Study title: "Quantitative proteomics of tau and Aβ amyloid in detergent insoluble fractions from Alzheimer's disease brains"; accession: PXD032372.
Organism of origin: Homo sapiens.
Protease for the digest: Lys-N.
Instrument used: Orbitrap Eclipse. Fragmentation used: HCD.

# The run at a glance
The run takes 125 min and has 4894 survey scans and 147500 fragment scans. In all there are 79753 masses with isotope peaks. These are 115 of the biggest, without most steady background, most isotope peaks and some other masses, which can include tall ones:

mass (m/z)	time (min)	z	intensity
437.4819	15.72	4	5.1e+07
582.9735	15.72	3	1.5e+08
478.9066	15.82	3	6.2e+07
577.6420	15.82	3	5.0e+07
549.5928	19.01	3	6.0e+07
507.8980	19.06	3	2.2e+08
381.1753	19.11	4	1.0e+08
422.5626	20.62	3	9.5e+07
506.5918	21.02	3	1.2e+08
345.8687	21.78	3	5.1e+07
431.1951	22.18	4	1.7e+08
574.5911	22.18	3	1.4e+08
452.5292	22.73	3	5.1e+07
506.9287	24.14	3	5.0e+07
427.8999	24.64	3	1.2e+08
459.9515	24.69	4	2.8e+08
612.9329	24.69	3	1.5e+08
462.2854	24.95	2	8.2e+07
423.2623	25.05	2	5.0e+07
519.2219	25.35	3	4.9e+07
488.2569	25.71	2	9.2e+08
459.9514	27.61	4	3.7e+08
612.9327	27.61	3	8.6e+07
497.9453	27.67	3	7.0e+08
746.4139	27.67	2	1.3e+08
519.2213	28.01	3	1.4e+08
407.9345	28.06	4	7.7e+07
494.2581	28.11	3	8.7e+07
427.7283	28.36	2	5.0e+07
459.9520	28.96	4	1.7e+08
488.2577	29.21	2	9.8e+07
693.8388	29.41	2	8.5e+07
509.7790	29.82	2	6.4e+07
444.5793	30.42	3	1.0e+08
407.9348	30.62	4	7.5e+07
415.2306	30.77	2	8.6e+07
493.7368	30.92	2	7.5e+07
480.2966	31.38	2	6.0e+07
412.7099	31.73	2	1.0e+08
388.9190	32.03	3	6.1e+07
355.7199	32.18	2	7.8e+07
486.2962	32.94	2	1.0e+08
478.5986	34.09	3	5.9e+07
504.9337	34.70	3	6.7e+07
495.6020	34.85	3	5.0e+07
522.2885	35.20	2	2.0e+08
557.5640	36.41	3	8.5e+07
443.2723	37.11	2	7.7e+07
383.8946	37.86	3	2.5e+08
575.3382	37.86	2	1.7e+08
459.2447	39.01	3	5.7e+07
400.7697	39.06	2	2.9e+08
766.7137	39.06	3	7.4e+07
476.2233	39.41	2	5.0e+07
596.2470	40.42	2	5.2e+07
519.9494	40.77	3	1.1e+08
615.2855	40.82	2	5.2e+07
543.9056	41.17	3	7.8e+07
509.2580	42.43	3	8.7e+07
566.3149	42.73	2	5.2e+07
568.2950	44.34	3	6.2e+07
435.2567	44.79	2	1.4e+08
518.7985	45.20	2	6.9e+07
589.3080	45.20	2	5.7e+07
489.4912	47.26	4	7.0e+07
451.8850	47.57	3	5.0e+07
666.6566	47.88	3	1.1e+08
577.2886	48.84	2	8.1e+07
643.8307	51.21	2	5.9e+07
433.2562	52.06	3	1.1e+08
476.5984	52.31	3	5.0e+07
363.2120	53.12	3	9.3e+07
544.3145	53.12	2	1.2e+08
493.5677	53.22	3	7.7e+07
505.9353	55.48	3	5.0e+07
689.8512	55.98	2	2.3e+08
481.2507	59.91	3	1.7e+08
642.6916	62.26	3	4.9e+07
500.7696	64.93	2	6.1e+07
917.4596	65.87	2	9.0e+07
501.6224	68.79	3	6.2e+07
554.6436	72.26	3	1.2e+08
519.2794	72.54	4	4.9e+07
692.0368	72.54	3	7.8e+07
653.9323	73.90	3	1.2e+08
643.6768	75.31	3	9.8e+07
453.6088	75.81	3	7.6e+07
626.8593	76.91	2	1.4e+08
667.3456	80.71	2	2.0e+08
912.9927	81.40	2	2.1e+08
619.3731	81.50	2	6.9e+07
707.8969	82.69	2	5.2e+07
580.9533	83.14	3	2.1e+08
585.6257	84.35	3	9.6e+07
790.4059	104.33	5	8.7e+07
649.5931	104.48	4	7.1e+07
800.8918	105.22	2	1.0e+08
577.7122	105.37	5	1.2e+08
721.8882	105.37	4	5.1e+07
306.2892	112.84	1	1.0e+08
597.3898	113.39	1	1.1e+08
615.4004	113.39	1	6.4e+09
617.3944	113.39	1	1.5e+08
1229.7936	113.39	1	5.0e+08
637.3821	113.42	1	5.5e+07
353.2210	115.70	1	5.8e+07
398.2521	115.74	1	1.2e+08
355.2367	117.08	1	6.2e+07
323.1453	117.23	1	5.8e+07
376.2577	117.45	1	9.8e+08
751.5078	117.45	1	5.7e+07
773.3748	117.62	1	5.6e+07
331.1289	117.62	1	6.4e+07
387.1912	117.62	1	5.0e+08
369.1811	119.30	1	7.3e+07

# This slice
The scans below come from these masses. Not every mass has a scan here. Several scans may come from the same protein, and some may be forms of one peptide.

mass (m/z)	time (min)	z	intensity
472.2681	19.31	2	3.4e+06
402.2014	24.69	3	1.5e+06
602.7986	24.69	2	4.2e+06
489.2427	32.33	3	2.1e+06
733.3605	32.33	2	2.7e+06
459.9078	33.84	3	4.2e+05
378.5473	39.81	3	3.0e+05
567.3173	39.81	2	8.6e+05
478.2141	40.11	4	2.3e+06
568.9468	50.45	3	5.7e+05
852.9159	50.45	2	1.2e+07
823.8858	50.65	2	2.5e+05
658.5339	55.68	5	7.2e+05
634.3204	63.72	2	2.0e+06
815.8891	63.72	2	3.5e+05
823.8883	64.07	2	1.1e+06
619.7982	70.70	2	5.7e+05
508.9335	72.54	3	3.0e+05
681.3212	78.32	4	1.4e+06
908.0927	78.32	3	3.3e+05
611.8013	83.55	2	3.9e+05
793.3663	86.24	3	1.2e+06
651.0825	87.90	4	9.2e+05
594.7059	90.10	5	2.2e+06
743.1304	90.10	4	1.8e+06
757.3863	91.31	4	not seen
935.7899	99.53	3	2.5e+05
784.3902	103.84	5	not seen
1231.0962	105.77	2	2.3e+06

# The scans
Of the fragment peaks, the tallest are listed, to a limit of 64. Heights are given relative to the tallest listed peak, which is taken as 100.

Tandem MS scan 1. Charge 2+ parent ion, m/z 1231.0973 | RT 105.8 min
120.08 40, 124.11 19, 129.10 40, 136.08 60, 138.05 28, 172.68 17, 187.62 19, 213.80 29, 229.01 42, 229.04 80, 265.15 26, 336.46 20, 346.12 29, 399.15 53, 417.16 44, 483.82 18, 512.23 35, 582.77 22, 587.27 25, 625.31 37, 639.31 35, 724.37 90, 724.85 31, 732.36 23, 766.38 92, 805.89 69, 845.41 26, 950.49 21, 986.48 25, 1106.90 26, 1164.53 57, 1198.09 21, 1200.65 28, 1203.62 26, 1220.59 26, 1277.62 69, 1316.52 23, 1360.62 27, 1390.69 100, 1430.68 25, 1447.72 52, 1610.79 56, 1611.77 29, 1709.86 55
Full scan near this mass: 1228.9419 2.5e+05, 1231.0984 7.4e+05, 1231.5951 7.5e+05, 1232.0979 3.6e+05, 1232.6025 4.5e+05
Putative peptide: KAFYQQPDADIIGYVASEEAFV (confidence 0.90)
From: Clathrin light chain B (CLTB, P09497)
Annotated peaks: 120.08 [imm F]; 136.08 [imm Y]; 265.15 [y2]; 346.12 [int. SEE]; 399.15 [int. PDAD]; 417.16 [int. ASEE]; 512.23 [int. PDADI]; 639.31 [b11++]; 724.37 [b13++]; 766.38 [b6]; 805.89 [b14++]; 1164.53 [b10]; 1277.62 [b11]; 1390.69 [b12]; 1430.68 [b13-NH3]; 1447.72 [b13]; 1610.79 [b14]; 1709.86 [b15]

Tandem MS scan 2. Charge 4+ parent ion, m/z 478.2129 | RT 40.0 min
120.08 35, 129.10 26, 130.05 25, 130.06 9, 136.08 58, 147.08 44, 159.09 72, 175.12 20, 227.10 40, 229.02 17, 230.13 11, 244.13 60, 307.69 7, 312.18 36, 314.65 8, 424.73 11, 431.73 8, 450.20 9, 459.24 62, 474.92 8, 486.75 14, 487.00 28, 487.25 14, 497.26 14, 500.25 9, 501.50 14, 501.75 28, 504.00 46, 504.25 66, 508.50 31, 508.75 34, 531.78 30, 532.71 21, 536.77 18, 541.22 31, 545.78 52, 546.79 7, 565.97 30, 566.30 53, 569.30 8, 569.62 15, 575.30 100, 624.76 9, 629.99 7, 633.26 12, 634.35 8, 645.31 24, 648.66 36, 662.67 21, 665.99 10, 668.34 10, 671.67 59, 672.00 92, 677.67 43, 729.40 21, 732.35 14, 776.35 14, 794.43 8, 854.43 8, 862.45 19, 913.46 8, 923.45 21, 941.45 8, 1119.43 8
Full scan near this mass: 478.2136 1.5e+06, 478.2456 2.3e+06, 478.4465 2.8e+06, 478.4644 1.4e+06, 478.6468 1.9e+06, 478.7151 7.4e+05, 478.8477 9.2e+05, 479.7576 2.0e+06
Putative peptide: KDDGC[Carbamidomethyl]YRGEPSWFHR (confidence 0.99)
From: Transgelin-3 (TAGLN3, Q9UI15)
Annotated peaks: 120.08 [imm F]; 136.08 [imm Y]; 159.09 [imm W]; 175.12 [y1]; 227.10 [b2-NH3]; 230.13 [y3++]; 244.13 [b2]; 312.18 [y2]; 314.65 [y4-NH3++]; 459.24 [y3]; 532.71 [b9-NH3++]; 541.22 [b9++]; 624.76 [b11-NH3++]; 633.26 [b11++]; 732.35 [y5]; 776.35 [y12++]

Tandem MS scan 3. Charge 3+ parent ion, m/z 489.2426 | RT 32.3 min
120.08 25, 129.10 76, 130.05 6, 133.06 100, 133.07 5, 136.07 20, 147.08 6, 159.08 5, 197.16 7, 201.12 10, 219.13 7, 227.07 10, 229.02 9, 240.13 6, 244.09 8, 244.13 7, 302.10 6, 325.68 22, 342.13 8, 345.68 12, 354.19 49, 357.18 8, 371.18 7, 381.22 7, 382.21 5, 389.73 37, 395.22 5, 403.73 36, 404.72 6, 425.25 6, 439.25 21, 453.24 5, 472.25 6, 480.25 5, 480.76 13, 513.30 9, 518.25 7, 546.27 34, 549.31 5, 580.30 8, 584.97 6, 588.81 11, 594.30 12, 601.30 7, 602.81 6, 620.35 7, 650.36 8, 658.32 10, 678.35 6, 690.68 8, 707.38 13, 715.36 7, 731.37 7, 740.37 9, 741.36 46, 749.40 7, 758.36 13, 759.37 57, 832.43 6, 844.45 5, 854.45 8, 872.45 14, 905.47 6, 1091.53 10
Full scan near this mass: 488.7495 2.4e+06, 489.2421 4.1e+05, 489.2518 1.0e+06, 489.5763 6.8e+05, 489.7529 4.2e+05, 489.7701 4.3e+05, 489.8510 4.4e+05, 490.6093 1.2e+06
Putative peptide: KIEQKYDADLEN (confidence 0.90)
From: Transgelin-3 (TAGLN3, Q9UI15)
Annotated peaks: 133.06 [y1]; 136.07 [imm Y]; 244.09 [y2-H2O]; 302.10 [int. DAD]; 453.24 [b7++]; 480.25 [b8-NH3++]; 546.27 [b9++]; 594.30 [b10-NH3++]; 602.81 [b10++]; 658.32 [b11-H2O++]; 905.47 [b7]; 1091.53 [b9]

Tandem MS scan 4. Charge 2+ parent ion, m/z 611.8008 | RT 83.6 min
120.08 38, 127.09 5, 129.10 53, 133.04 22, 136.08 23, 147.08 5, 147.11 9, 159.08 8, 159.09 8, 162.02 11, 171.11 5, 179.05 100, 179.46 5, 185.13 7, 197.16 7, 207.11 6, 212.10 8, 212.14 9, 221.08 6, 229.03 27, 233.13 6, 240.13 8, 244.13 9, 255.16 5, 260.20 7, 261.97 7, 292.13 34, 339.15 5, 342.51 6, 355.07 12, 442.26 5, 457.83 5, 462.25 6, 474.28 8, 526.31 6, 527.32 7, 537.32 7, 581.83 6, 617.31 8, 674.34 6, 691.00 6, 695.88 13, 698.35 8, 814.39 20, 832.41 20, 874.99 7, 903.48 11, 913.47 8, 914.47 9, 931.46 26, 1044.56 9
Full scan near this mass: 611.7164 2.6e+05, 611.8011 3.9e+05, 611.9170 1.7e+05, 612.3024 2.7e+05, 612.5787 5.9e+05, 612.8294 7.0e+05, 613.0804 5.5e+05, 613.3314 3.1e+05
Putative peptide: KWLMDGTVLC[Carbamidomethyl] (confidence 0.90)
From: Transgelin-3 (TAGLN3, Q9UI15)
Annotated peaks: 133.04 [imm C(cam)]; 159.09 [imm W]; 179.05 [y1]; 292.13 [y2]; 674.34 [b5]; 814.39 [b7-H2O]; 832.41 [b7]; 903.48 [a8]; 913.47 [b8-H2O]; 914.47 [b8-H2O isotope]; 931.46 [b8]; 1044.56 [b9]

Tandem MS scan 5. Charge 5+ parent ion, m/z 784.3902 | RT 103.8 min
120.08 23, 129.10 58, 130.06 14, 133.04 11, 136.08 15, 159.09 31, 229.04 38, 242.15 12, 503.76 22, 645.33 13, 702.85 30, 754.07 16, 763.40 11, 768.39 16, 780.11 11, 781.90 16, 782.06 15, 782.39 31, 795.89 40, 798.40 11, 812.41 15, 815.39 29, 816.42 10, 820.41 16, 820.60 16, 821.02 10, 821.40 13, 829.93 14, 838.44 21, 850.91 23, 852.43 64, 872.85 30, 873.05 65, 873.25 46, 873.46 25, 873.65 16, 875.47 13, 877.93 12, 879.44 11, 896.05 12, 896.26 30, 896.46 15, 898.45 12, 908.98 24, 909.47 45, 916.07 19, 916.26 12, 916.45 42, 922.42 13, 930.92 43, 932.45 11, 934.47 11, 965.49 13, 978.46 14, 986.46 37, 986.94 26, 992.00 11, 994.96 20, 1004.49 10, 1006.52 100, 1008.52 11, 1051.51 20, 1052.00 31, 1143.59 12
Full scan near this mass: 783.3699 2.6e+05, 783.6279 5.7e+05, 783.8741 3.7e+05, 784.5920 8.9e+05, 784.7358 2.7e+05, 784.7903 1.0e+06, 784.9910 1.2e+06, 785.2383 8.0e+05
Putative peptide: KYDADLENKLVDWIILQC[Carbamidomethyl]AEDIEHPPPGRAHFQ (confidence 0.90)
From: Transgelin-3 (TAGLN3, Q9UI15)
Annotated peaks: 120.08 [imm F]; 133.04 [imm C(cam)]; 136.08 [imm Y]; 159.09 [imm W]; 242.15 [int. LQ]; 503.76 [y9++]; 645.33 [b11++]; 702.85 [b12++]; 795.89 [b13++]; 812.41 [y7]; 815.39 [y14++]; 850.91 [y15++]; 852.43 [b14++]; 908.98 [b15++]; 909.47 [y8]; 922.42 [y16-NH3++]; 930.92 [y16++]; 986.46 [y17-NH3++]; 994.96 [y17++]; 1006.52 [y9]; 1051.51 [y18++]; 1052.00 [y18++ isotope]; 1143.59 [y10]

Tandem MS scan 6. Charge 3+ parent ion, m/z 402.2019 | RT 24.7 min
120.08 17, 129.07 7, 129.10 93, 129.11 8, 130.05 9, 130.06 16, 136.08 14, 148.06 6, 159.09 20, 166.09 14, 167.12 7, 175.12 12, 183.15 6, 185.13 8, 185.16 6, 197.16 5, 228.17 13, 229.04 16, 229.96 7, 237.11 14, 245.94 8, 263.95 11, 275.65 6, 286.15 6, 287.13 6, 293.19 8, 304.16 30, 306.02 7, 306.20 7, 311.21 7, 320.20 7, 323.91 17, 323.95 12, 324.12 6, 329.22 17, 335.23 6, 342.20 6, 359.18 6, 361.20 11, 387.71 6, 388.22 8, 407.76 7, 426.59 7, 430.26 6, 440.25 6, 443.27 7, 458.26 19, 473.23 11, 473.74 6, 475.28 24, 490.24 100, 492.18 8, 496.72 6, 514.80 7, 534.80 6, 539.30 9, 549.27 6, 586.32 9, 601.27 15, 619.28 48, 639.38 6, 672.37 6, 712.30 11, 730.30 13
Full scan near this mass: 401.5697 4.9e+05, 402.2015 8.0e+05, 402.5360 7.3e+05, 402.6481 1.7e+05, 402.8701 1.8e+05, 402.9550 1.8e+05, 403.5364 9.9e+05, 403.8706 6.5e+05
Putative peptide: KVTEQEWRE (confidence 0.99)
From: Clathrin light chain B (CLTB, P09497)
Annotated peaks: 129.11 [imm R]; 130.05 [y1-H2O]; 148.06 [y1]; 159.09 [imm W]; 228.17 [b2]; 237.11 [y3-NH3++]; 286.15 [y2-H2O]; 287.13 [y2-NH3]; 304.16 [y2]; 311.21 [b3-H2O]; 329.22 [b3]; 440.25 [b4-H2O]; 458.26 [b4]; 490.24 [y3]; 586.32 [b5]; 601.27 [y4-H2O]; 619.28 [y4]; 730.30 [y5-NH3]

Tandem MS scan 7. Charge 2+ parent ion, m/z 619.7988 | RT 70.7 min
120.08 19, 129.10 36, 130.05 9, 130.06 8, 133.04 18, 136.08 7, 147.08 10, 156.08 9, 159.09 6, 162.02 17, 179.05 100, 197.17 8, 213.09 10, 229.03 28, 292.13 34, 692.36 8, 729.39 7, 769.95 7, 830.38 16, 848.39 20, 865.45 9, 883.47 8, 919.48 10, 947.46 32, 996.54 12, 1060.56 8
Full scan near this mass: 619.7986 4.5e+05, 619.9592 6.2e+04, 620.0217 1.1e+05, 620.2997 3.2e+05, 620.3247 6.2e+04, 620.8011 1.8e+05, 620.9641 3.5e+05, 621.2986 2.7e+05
Compared with scan 4, the neutral mass is about 16.00 Da heavier. Shared peaks include scan 4's y1 and y2. Moved by the same mass: scan 4's b7 to 848.39, b8 to 947.46.
Putative peptide: KWLM[Oxidation]DGTVLC[Carbamidomethyl] (confidence 0.90)
From: Transgelin-3 (TAGLN3, Q9UI15)
Annotated peaks: 133.04 [imm C(cam)]; 159.09 [imm W]; 179.05 [y1]; 292.13 [y2]; 830.38 [b7-H2O]; 848.39 [b7]; 947.46 [b8]; 996.54 [b9-CH4SO]

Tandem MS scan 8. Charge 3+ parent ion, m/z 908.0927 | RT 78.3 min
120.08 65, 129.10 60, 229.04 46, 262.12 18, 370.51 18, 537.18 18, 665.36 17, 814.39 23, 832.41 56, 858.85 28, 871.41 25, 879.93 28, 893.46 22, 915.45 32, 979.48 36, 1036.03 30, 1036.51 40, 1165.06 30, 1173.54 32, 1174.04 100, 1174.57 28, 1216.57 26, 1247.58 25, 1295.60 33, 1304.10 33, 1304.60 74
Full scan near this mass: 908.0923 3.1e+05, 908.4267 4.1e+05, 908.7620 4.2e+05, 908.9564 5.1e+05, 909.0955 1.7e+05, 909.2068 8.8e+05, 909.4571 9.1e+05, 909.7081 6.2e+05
Putative peptide: KESKEETPGTEWEKVAQLC[Carbamidomethyl]DFNP (confidence 0.90)
From: Clathrin light chain B (CLTB, P09497)
Annotated peaks: 120.08 [imm F]; 262.12 [int. FN]; 537.18 [int. C[Carbamidomethyl]DFN]; 814.39 [b7-H2O]; 832.41 [b7]; 871.41 [b15-NH3++]; 879.93 [b15++]; 915.45 [b16++]; 979.48 [b17++]; 1036.03 [b18++]; 1173.54 [b20++]; 1174.57 [y10-NH3]; 1216.57 [b11]; 1295.60 [b22-NH3++]; 1304.10 [b22++]; 1304.60 [b22++ isotope]

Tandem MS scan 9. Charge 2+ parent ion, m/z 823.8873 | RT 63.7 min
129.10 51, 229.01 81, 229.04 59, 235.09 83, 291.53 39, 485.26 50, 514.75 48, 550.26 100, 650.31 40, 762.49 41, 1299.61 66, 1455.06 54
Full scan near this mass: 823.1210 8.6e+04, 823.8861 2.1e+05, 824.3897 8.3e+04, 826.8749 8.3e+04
Putative peptide: KQDLPNAM[Oxidation]NAAEITD (confidence 0.90)
From: ADP-ribosylation factor 1 (ARF1, P84077) (or a close relative)
Annotated peaks: 235.09 [y2]; 485.26 [b4]; 514.75 [b9++]; 550.26 [b10++]; 650.31 [b12++]; 1299.61 [b12]

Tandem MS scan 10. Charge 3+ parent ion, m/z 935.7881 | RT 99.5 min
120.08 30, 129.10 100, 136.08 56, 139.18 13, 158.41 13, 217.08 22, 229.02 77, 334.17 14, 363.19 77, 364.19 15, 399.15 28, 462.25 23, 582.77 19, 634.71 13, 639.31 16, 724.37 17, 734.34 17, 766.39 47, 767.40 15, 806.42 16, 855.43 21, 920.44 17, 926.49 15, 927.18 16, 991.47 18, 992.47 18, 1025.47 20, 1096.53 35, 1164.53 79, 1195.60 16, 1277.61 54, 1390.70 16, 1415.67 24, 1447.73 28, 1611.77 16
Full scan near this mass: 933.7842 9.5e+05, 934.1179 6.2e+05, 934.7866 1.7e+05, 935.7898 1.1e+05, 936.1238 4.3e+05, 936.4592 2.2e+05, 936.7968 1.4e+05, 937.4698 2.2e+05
Relative to scan 1, this peptide measures about 344.16 Da heavier. Recurring here: scan 1's b6, b10, b11, b11++, b12, b13 and b13++.
Putative peptide: KAFYQQPDADIIGYVASEEAFVKES (confidence 0.90)
From: Clathrin light chain B (CLTB, P09497)
Annotated peaks: 120.08 [imm F]; 136.08 [imm Y]; 217.08 [y2-H2O]; 334.17 [int. IGY]; 363.19 [y3]; 399.15 [int. PDAD]; 462.25 [y4]; 582.77 [b10++]; 639.31 [b11++]; 724.37 [b13++]; 766.39 [b6]; 855.43 [b15++]; 920.44 [y8-H2O]; 1025.47 [y9]; 1096.53 [y10]; 1164.53 [b10]; 1195.60 [y11]; 1277.61 [b11]; 1390.70 [b12]; 1415.67 [y13]; 1447.73 [b13]

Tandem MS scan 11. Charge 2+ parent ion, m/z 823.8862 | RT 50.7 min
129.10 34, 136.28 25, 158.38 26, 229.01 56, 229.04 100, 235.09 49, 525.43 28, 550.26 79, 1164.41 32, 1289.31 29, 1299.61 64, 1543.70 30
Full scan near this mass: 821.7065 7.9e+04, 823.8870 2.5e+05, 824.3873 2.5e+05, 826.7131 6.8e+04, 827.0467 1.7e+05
Same precursor as scan 9, but 13 min earlier. Shared peaks include that scan's b10++, b12 and y2.
Putative peptide: KQDLPNAM[Oxidation]NAAEITD (confidence 0.60)
From: ADP-ribosylation factor 1 (ARF1, P84077) (or a close relative), if the peptide is right
Annotated peaks: 235.09 [y2]; 550.26 [b10++]; 1299.61 [b12]

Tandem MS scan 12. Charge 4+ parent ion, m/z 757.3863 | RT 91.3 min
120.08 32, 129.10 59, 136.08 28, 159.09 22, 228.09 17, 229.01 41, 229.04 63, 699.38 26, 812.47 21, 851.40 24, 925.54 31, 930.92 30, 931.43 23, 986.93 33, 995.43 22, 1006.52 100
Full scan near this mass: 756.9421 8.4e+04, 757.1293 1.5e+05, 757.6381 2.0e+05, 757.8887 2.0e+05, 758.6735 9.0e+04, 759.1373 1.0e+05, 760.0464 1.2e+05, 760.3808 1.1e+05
Putative peptide: KLVD[Carbamidomethyl]WIILQC[Carbamidomethyl]AEDIEHPPPGRAHFQ (confidence 0.35)
From: Transgelin-3 (TAGLN3, Q9UI15), if the peptide is right
Annotated peaks: 120.08 [imm F]; 159.09 [imm W]; 699.38 [b5]; 812.47 [b6]; 925.54 [b7]; 930.92 [y16++]; 1006.52 [y9]

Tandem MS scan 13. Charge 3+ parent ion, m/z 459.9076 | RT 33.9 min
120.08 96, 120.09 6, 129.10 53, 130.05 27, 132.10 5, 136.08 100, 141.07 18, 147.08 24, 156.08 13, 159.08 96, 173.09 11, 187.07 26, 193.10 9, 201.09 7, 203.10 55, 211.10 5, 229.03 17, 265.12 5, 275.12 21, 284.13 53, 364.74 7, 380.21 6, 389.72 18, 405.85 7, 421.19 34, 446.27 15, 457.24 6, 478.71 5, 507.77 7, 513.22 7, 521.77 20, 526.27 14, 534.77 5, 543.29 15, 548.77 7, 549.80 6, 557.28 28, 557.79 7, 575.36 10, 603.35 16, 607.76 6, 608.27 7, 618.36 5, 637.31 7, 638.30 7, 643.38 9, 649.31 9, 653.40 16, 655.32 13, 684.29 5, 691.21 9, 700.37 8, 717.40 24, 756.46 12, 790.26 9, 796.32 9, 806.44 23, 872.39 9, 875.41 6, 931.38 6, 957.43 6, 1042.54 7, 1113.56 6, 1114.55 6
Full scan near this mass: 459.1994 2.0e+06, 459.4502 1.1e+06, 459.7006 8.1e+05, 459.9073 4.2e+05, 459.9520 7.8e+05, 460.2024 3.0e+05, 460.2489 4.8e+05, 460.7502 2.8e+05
Putative peptide: KINNRASEEAFV (confidence 0.90)
From: a variant or close relative of Clathrin light chain B (CLTB, P09497)
Annotated peaks: 120.08 [imm F]; 457.24 [b8++]; 521.77 [b9++]; 548.77 [b10-NH3++]; 557.28 [b10++]; 1042.54 [b9]; 1113.56 [b10]

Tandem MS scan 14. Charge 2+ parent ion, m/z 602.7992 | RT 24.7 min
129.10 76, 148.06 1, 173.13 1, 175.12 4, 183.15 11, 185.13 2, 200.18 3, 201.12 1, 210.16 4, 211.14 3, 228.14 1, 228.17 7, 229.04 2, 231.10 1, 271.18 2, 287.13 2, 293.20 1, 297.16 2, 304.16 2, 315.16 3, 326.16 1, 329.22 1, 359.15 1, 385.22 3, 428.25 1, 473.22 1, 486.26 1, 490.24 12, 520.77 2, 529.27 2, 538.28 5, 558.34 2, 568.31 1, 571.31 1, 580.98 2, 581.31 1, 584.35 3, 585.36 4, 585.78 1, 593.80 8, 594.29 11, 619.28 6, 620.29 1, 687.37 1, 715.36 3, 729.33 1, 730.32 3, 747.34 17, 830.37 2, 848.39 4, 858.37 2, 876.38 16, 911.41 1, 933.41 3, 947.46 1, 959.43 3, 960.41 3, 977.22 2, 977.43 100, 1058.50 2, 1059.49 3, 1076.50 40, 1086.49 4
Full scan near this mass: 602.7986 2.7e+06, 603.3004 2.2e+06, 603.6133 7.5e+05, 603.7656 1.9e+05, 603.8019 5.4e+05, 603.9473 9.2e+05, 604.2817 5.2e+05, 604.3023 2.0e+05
Same neutral mass as scan 6, at another charge and at about the same time. The peaks in common include scan 6's b2, b3, y1, y2, y3 and y4.
Putative peptide: KVTEQEWRE (confidence 0.99)
From: Clathrin light chain B (CLTB, P09497)
Annotated peaks: 148.06 [y1]; 173.13 [int. VT-CO]; 200.18 [a2]; 201.12 [int. VT]; 210.16 [b2-H2O]; 211.14 [b2-NH3]; 228.17 [b2]; 231.10 [int. TE]; 287.13 [y2-NH3]; 304.16 [y2]; 329.22 [b3]; 473.22 [y3-NH3]; 490.24 [y3]; 520.77 [b8-NH3++]; 529.27 [b8++]; 568.31 [b5-H2O]; 593.80 [prec-H2O++]; 594.29 [prec-NH3++]; 619.28 [y4]; 687.37 [a6]; 715.36 [b6]; 729.33 [y5-H2O]; 747.34 [y5]; 858.37 [y6-H2O]; 876.38 [y6]; 959.43 [y7-H2O]; 960.41 [y7-NH3]; 977.43 [y7]; 1076.50 [y8]

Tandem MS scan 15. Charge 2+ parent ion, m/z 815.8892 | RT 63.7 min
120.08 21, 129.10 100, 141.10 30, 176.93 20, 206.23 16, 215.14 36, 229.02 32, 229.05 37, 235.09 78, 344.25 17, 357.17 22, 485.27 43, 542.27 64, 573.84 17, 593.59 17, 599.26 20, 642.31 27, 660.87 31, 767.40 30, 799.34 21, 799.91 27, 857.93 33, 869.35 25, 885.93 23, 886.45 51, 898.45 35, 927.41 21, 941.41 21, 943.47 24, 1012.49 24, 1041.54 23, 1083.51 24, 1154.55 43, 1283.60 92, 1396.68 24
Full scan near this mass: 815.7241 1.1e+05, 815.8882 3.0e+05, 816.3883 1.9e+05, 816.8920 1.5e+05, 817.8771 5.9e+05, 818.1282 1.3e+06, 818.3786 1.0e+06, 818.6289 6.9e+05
Relative to scan 9, the neutral mass is about 16.00 Da lighter. The peaks in common include scan 9's b4 and y2. Shifted by that mass, divided by the ion's charge: that scan's b10++ to 542.27, b12 to 1283.60, b12++ to 642.31.
Putative peptide: KQDLPNAMNAAEITD (confidence 0.99)
From: ADP-ribosylation factor 1 (ARF1, P84077) (or a close relative)
Annotated peaks: 215.14 [int. IT]; 235.09 [y2]; 357.17 [int. QDL]; 485.27 [b4]; 542.27 [b10++]; 599.26 [int. PNAMNA]; 642.31 [b12++]; 767.40 [b7]; 898.45 [b8]; 1012.49 [b9]; 1083.51 [b10]; 1154.55 [b11]; 1283.60 [b12]; 1396.68 [b13]

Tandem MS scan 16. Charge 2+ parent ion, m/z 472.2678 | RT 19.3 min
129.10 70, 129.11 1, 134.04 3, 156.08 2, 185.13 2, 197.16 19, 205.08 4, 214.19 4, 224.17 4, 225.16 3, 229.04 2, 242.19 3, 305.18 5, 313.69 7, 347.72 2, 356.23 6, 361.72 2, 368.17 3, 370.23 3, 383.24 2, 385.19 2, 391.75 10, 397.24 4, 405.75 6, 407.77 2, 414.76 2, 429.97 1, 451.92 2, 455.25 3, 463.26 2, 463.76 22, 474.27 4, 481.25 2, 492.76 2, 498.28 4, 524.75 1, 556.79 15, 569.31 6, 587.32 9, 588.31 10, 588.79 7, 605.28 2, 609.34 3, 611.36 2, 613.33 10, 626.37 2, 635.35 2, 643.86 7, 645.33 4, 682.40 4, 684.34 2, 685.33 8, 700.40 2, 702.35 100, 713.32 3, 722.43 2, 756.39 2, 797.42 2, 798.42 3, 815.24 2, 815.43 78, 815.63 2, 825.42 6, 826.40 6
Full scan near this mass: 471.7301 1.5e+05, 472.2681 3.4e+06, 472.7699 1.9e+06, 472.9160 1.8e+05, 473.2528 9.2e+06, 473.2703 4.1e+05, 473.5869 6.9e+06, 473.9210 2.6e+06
Putative peptide: KINNRIAD (confidence 0.99)
From: Clathrin light chain B (CLTB, P09497)
Annotated peaks: 134.04 [y1]; 185.13 [int. IA]; 205.08 [y2]; 214.19 [a2]; 224.17 [b2-H2O]; 225.16 [b2-NH3]; 242.19 [b2]; 305.18 [b5-NH3++]; 313.69 [b5++]; 356.23 [b3]; 361.72 [b6-NH3++]; 370.23 [b6++]; 385.19 [int. NNR]; 397.24 [b7-NH3++]; 405.75 [b7++]; 463.26 [prec-H2O++]; 463.76 [prec-NH3++]; 498.28 [int. INNR]; 588.31 [y5]; 609.34 [b5-NH3]; 626.37 [b5]; 684.34 [y6-H2O]; 685.33 [y6-NH3]; 702.35 [y6]; 722.43 [b6-NH3]; 797.42 [y7-H2O]; 815.43 [y7]

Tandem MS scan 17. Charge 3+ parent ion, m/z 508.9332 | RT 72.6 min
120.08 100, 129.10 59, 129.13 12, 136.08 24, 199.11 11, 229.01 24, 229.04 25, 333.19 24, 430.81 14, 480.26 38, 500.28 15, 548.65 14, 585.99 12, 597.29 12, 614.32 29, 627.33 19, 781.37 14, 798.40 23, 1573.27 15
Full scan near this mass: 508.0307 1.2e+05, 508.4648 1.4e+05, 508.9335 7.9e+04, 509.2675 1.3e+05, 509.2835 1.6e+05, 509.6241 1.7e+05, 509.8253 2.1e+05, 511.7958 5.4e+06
Putative peptide: KGSGGLNLGNFFASR (confidence 0.90)
From: Peptidyl-glycine alpha-amidating monooxygenase (PAM, P19021)
Annotated peaks: 120.08 [imm F]; 333.19 [y3]; 480.26 [y4]; 500.28 [b6]; 597.29 [b7-NH3]; 614.32 [b7]; 627.33 [y5]; 781.37 [y7-NH3]; 798.40 [y7]

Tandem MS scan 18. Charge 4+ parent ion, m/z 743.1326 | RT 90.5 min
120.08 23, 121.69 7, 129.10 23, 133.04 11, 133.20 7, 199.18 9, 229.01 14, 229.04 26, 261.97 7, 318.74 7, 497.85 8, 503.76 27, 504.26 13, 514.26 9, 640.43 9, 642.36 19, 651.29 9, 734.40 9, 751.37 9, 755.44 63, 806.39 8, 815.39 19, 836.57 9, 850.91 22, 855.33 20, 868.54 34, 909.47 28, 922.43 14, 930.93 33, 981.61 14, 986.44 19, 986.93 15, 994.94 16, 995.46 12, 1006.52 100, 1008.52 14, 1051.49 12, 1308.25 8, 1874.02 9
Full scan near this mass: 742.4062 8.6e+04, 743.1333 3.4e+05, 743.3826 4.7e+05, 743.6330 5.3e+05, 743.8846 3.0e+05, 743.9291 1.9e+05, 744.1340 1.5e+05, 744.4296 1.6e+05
Compared with scan 5, this peptide measures about 948.41 Da lighter. The peaks in common include scan 5's y8, y9, y9++, y14++, y15++, y16++ and y18++.
Putative peptide: KLVDWIILQC[Carbamidomethyl]AEDIEHPPPGRAHFQ (confidence 0.90)
From: Transgelin-3 (TAGLN3, Q9UI15)
Annotated peaks: 120.08 [imm F]; 133.04 [imm C(cam)]; 503.76 [y9++]; 642.36 [b5]; 755.44 [b6]; 806.39 [y14-H2O++]; 815.39 [y14++]; 850.91 [y15++]; 868.54 [b7]; 909.47 [y8]; 930.93 [y16++]; 981.61 [b8]; 986.44 [y17-NH3++]; 1006.52 [y9]; 1051.49 [y18++]

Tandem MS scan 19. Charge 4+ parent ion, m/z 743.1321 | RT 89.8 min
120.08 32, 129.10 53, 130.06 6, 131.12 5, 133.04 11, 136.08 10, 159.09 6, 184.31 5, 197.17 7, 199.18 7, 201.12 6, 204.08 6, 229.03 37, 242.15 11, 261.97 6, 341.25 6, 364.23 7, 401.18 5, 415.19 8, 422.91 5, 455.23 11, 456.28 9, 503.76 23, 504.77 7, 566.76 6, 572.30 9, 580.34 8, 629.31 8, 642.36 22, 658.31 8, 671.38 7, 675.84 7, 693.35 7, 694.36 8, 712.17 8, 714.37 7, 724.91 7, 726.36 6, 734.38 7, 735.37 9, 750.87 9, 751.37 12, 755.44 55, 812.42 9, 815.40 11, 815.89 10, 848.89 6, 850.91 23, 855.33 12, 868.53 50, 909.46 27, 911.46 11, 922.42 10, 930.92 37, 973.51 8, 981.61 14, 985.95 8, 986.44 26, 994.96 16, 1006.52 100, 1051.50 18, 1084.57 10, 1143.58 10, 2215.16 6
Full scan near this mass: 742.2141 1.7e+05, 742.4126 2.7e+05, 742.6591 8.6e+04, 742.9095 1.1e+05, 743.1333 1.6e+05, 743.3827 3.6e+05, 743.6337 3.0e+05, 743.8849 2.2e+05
The same precursor as scan 18. Recurring here: scan 18's b8, y8, y9, y9++, y14++, y15++, y16++ and y18++.
Putative peptide: KLVDWIILQC[Carbamidomethyl]AEDIEHPPPGRAHFQ (confidence 0.99)
From: Transgelin-3 (TAGLN3, Q9UI15)
Annotated peaks: 120.08 [imm F]; 133.04 [imm C(cam)]; 159.09 [imm W]; 242.15 [int. LQ]; 341.25 [b3]; 401.18 [int. VDW]; 415.19 [int. DWI]; 455.23 [y8++]; 456.28 [b4]; 503.76 [y9++]; 572.30 [y10++]; 642.36 [b5]; 693.35 [y12++]; 750.87 [y13++]; 751.37 [y13++ isotope]; 755.44 [b6]; 812.42 [y7]; 815.40 [y14++]; 850.91 [y15++]; 868.53 [b7]; 909.46 [y8]; 922.42 [y16-NH3++]; 930.92 [y16++]; 973.51 [b16-H2O++]; 981.61 [b8]; 985.95 [y17-H2O++]; 986.44 [y17-NH3++]; 994.96 [y17++]; 1006.52 [y9]; 1051.50 [y18++]; 1143.58 [y10]

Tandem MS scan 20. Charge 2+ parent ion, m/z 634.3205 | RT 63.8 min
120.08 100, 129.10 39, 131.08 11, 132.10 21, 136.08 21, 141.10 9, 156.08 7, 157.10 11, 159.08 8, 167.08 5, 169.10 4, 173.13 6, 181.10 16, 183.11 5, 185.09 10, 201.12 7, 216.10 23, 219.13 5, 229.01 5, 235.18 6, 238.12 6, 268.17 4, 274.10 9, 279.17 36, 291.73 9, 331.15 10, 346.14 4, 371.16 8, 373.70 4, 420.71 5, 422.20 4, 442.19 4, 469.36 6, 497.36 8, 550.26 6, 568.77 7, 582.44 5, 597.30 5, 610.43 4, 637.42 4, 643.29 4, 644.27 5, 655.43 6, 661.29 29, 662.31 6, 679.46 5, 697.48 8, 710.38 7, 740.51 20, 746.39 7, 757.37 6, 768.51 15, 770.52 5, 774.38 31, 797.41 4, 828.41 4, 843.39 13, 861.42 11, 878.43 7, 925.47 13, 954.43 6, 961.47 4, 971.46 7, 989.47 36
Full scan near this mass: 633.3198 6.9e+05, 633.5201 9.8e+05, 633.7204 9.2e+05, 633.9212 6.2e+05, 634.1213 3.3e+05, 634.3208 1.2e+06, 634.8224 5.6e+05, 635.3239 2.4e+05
Putative peptide: KQM[Oxidation]EQISQFL (confidence 0.99)
From: Transgelin-3 (TAGLN3, Q9UI15) (or a close relative)
Annotated peaks: 120.08 [imm F]; 132.10 [y1]; 173.13 [int. IS-CO]; 183.11 [int. IS-H2O]; 201.12 [int. IS]; 216.10 [int. SQ]; 279.17 [y2]; 331.15 [b5++]; 422.20 [b7-H2O++]; 568.77 [b9++]; 597.30 [b5-CH4SO]; 643.29 [b5-H2O]; 644.27 [b5-NH3]; 661.29 [b5]; 710.38 [b6-CH4SO]; 774.38 [b6]; 797.41 [b7-CH4SO]; 843.39 [b7-H2O]; 861.42 [b7]; 925.47 [b8-CH4SO]; 961.47 [a8]; 971.46 [b8-H2O]; 989.47 [b8]

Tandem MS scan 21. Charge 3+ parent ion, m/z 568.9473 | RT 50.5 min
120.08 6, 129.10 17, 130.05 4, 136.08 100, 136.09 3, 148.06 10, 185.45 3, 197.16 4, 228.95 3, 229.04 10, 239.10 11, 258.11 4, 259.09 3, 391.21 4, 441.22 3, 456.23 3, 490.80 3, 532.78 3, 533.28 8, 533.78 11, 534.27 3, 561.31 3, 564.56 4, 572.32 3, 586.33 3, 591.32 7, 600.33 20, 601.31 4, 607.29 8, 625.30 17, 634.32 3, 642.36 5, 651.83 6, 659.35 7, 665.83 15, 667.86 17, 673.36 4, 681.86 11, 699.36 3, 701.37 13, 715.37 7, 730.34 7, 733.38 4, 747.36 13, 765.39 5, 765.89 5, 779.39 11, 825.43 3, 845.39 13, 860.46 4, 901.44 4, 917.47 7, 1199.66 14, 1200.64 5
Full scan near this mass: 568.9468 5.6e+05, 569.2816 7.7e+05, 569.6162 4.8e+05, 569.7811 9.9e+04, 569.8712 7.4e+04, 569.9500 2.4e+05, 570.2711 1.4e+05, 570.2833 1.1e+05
Putative peptide: [Acetyl]-ANRGPSYGLSREVQE (confidence 0.99)
From: Transgelin-3 (TAGLN3, Q9UI15)
Annotated peaks: 130.05 [y1-H2O]; 136.08 [imm Y]; 148.06 [y1]; 258.11 [y2-H2O]; 259.09 [y2-NH3]; 441.22 [b4]; 601.31 [b11++]; 607.29 [b6-H2O]; 625.30 [b6]; 665.83 [b12++]; 715.37 [b13++]; 730.34 [y6-NH3]; 747.36 [y6]; 779.39 [b14++]; 845.39 [b8]; 860.46 [y7]; 917.47 [y8]

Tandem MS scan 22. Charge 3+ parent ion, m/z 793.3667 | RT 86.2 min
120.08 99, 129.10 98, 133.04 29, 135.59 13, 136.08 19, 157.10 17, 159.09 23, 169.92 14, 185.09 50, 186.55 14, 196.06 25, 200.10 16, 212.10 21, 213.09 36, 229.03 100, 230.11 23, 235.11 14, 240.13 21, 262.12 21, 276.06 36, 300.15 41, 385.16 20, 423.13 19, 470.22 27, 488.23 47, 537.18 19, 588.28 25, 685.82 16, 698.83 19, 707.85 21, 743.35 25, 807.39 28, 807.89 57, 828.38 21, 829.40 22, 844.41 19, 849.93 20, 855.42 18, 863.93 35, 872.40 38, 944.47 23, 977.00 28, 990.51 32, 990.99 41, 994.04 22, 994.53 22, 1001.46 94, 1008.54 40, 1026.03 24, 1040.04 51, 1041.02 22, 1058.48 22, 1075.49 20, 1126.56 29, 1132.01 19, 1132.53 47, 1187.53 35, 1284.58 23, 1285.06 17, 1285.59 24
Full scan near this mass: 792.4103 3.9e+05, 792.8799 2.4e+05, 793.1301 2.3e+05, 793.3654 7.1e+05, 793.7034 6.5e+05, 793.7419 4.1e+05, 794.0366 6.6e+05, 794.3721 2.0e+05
Against scan 8, the neutral mass is about 344.18 Da lighter. Moved by the same mass, divided by the ion's charge: that scan's b7 to 488.23 (b4 here), b11 to 872.40 (b8 here), b15++ to 707.85 (b12++ here), b17++ to 807.39 (b14++ here), b18++ to 863.93 (b15++ here).
Putative peptide: KEETPGTEWEKVAQLC[Carbamidomethyl]DFNP (confidence 0.99)
From: Clathrin light chain B (CLTB, P09497)
Annotated peaks: 120.08 [imm F]; 133.04 [imm C(cam)]; 159.09 [imm W]; 185.09 [b3-H2O++]; 212.10 [y2-H2O]; 213.09 [y2-NH3]; 230.11 [y2]; 240.13 [b2-H2O]; 423.13 [int. C[Carbamidomethyl]DF]; 470.22 [b4-H2O]; 488.23 [b4]; 537.18 [int. C[Carbamidomethyl]DFN]; 698.83 [b12-H2O++]; 707.85 [b12++]; 743.35 [b7]; 807.39 [b14++]; 844.41 [a8]; 855.42 [b15-NH3++]; 863.93 [b15++]; 872.40 [b8]; 1001.46 [b17++]; 1058.48 [b9]; 1132.01 [b19++]; 1187.53 [b10]

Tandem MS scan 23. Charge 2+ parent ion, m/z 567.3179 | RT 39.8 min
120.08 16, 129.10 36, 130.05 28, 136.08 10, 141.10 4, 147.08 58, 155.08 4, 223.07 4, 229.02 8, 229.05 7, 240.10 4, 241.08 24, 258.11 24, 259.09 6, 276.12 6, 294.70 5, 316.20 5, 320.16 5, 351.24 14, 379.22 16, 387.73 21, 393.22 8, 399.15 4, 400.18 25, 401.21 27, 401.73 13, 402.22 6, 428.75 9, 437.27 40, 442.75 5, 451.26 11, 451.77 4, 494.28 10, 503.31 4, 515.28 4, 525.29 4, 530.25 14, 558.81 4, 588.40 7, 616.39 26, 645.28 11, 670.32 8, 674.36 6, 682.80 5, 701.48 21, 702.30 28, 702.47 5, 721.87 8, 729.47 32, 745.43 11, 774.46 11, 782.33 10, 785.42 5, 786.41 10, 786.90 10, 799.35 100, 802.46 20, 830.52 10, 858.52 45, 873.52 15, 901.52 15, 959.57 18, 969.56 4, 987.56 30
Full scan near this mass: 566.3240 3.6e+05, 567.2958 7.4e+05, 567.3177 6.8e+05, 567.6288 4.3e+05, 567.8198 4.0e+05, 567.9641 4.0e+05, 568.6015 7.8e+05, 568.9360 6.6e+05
Putative peptide: KRAFLIEEQ (confidence 0.98)
From: Large ribosomal subunit protein eL34 (RPL34, P49207)
Annotated peaks: 120.08 [imm F]; 130.05 [y1-NH3]; 147.08 [y1]; 258.11 [y2-H2O]; 259.09 [y2-NH3]; 276.12 [y2]; 494.28 [b8++]; 503.31 [b4]; 588.40 [a5]; 616.39 [b5]; 701.48 [a6]; 729.47 [b6]; 830.52 [a7]; 858.52 [b7]; 959.57 [a8]; 969.56 [b8-H2O]; 987.56 [b8]

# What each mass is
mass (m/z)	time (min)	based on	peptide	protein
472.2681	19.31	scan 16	KINNRIAD	CLTB
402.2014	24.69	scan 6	KVTEQEWRE	CLTB
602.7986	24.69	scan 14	KVTEQEWRE	CLTB
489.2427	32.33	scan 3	KIEQKYDADLEN	TAGLN3
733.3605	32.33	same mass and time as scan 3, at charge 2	KIEQKYDADLEN	TAGLN3
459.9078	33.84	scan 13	KINNRASEEAFV	a variant or close relative of CLTB
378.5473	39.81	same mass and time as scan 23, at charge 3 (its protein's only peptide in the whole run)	KRAFLIEEQ	RPL34 (rests on one peptide)
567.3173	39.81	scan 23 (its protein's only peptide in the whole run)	KRAFLIEEQ	RPL34 (rests on one peptide)
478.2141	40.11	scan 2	KDDGC[Carbamidomethyl]YRGEPSWFHR	TAGLN3
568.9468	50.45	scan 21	[Acetyl]-ANRGPSYGLSREVQE	TAGLN3
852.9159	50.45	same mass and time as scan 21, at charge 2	[Acetyl]-ANRGPSYGLSREVQE	TAGLN3
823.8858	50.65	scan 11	KQDLPNAM[Oxidation]NAAEITD (uncertain)	ARF1 (or a close relative), if the peptide is right
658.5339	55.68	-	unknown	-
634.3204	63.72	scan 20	KQM[Oxidation]EQISQFL	TAGLN3 (or a close relative)
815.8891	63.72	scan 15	KQDLPNAMNAAEITD	ARF1 (or a close relative)
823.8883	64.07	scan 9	KQDLPNAM[Oxidation]NAAEITD	ARF1 (or a close relative)
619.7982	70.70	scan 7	KWLM[Oxidation]DGTVLC[Carbamidomethyl]	TAGLN3
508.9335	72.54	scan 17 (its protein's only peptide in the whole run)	KGSGGLNLGNFFASR	PAM (rests on one peptide)
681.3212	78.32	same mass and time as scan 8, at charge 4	KESKEETPGTEWEKVAQLC[Carbamidomethyl]DFNP	CLTB
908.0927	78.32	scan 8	KESKEETPGTEWEKVAQLC[Carbamidomethyl]DFNP	CLTB
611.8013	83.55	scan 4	KWLMDGTVLC[Carbamidomethyl]	TAGLN3
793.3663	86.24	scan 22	KEETPGTEWEKVAQLC[Carbamidomethyl]DFNP	CLTB
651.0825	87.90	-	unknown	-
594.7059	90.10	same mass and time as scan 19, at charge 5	KLVDWIILQC[Carbamidomethyl]AEDIEHPPPGRAHFQ	TAGLN3
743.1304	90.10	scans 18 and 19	KLVDWIILQC[Carbamidomethyl]AEDIEHPPPGRAHFQ	TAGLN3
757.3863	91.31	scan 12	KLVD[Carbamidomethyl]WIILQC[Carbamidomethyl]AEDIEHPPPGRAHFQ (only a guess)	TAGLN3, if the peptide is right
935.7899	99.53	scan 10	KAFYQQPDADIIGYVASEEAFVKES	CLTB
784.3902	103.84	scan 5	KYDADLENKLVDWIILQC[Carbamidomethyl]AEDIEHPPPGRAHFQ	TAGLN3
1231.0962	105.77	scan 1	KAFYQQPDADIIGYVASEEAFV	CLTB

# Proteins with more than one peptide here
- Scans 1, 6, 8, 10, 13, 14, 16 and 22: 7 peptides of Clathrin light chain B (CLTB, P09497) or of its close relatives.
- Scans 2, 3, 4, 5, 7, 18, 19, 20 and 21: 7 peptides of Transgelin-3 (TAGLN3, Q9UI15). These scans cover residues 2-63, 88-97 and 139-153 of its 199 residues. 1 of the peptides could also come from a close relative. Scan 12 may belong here too.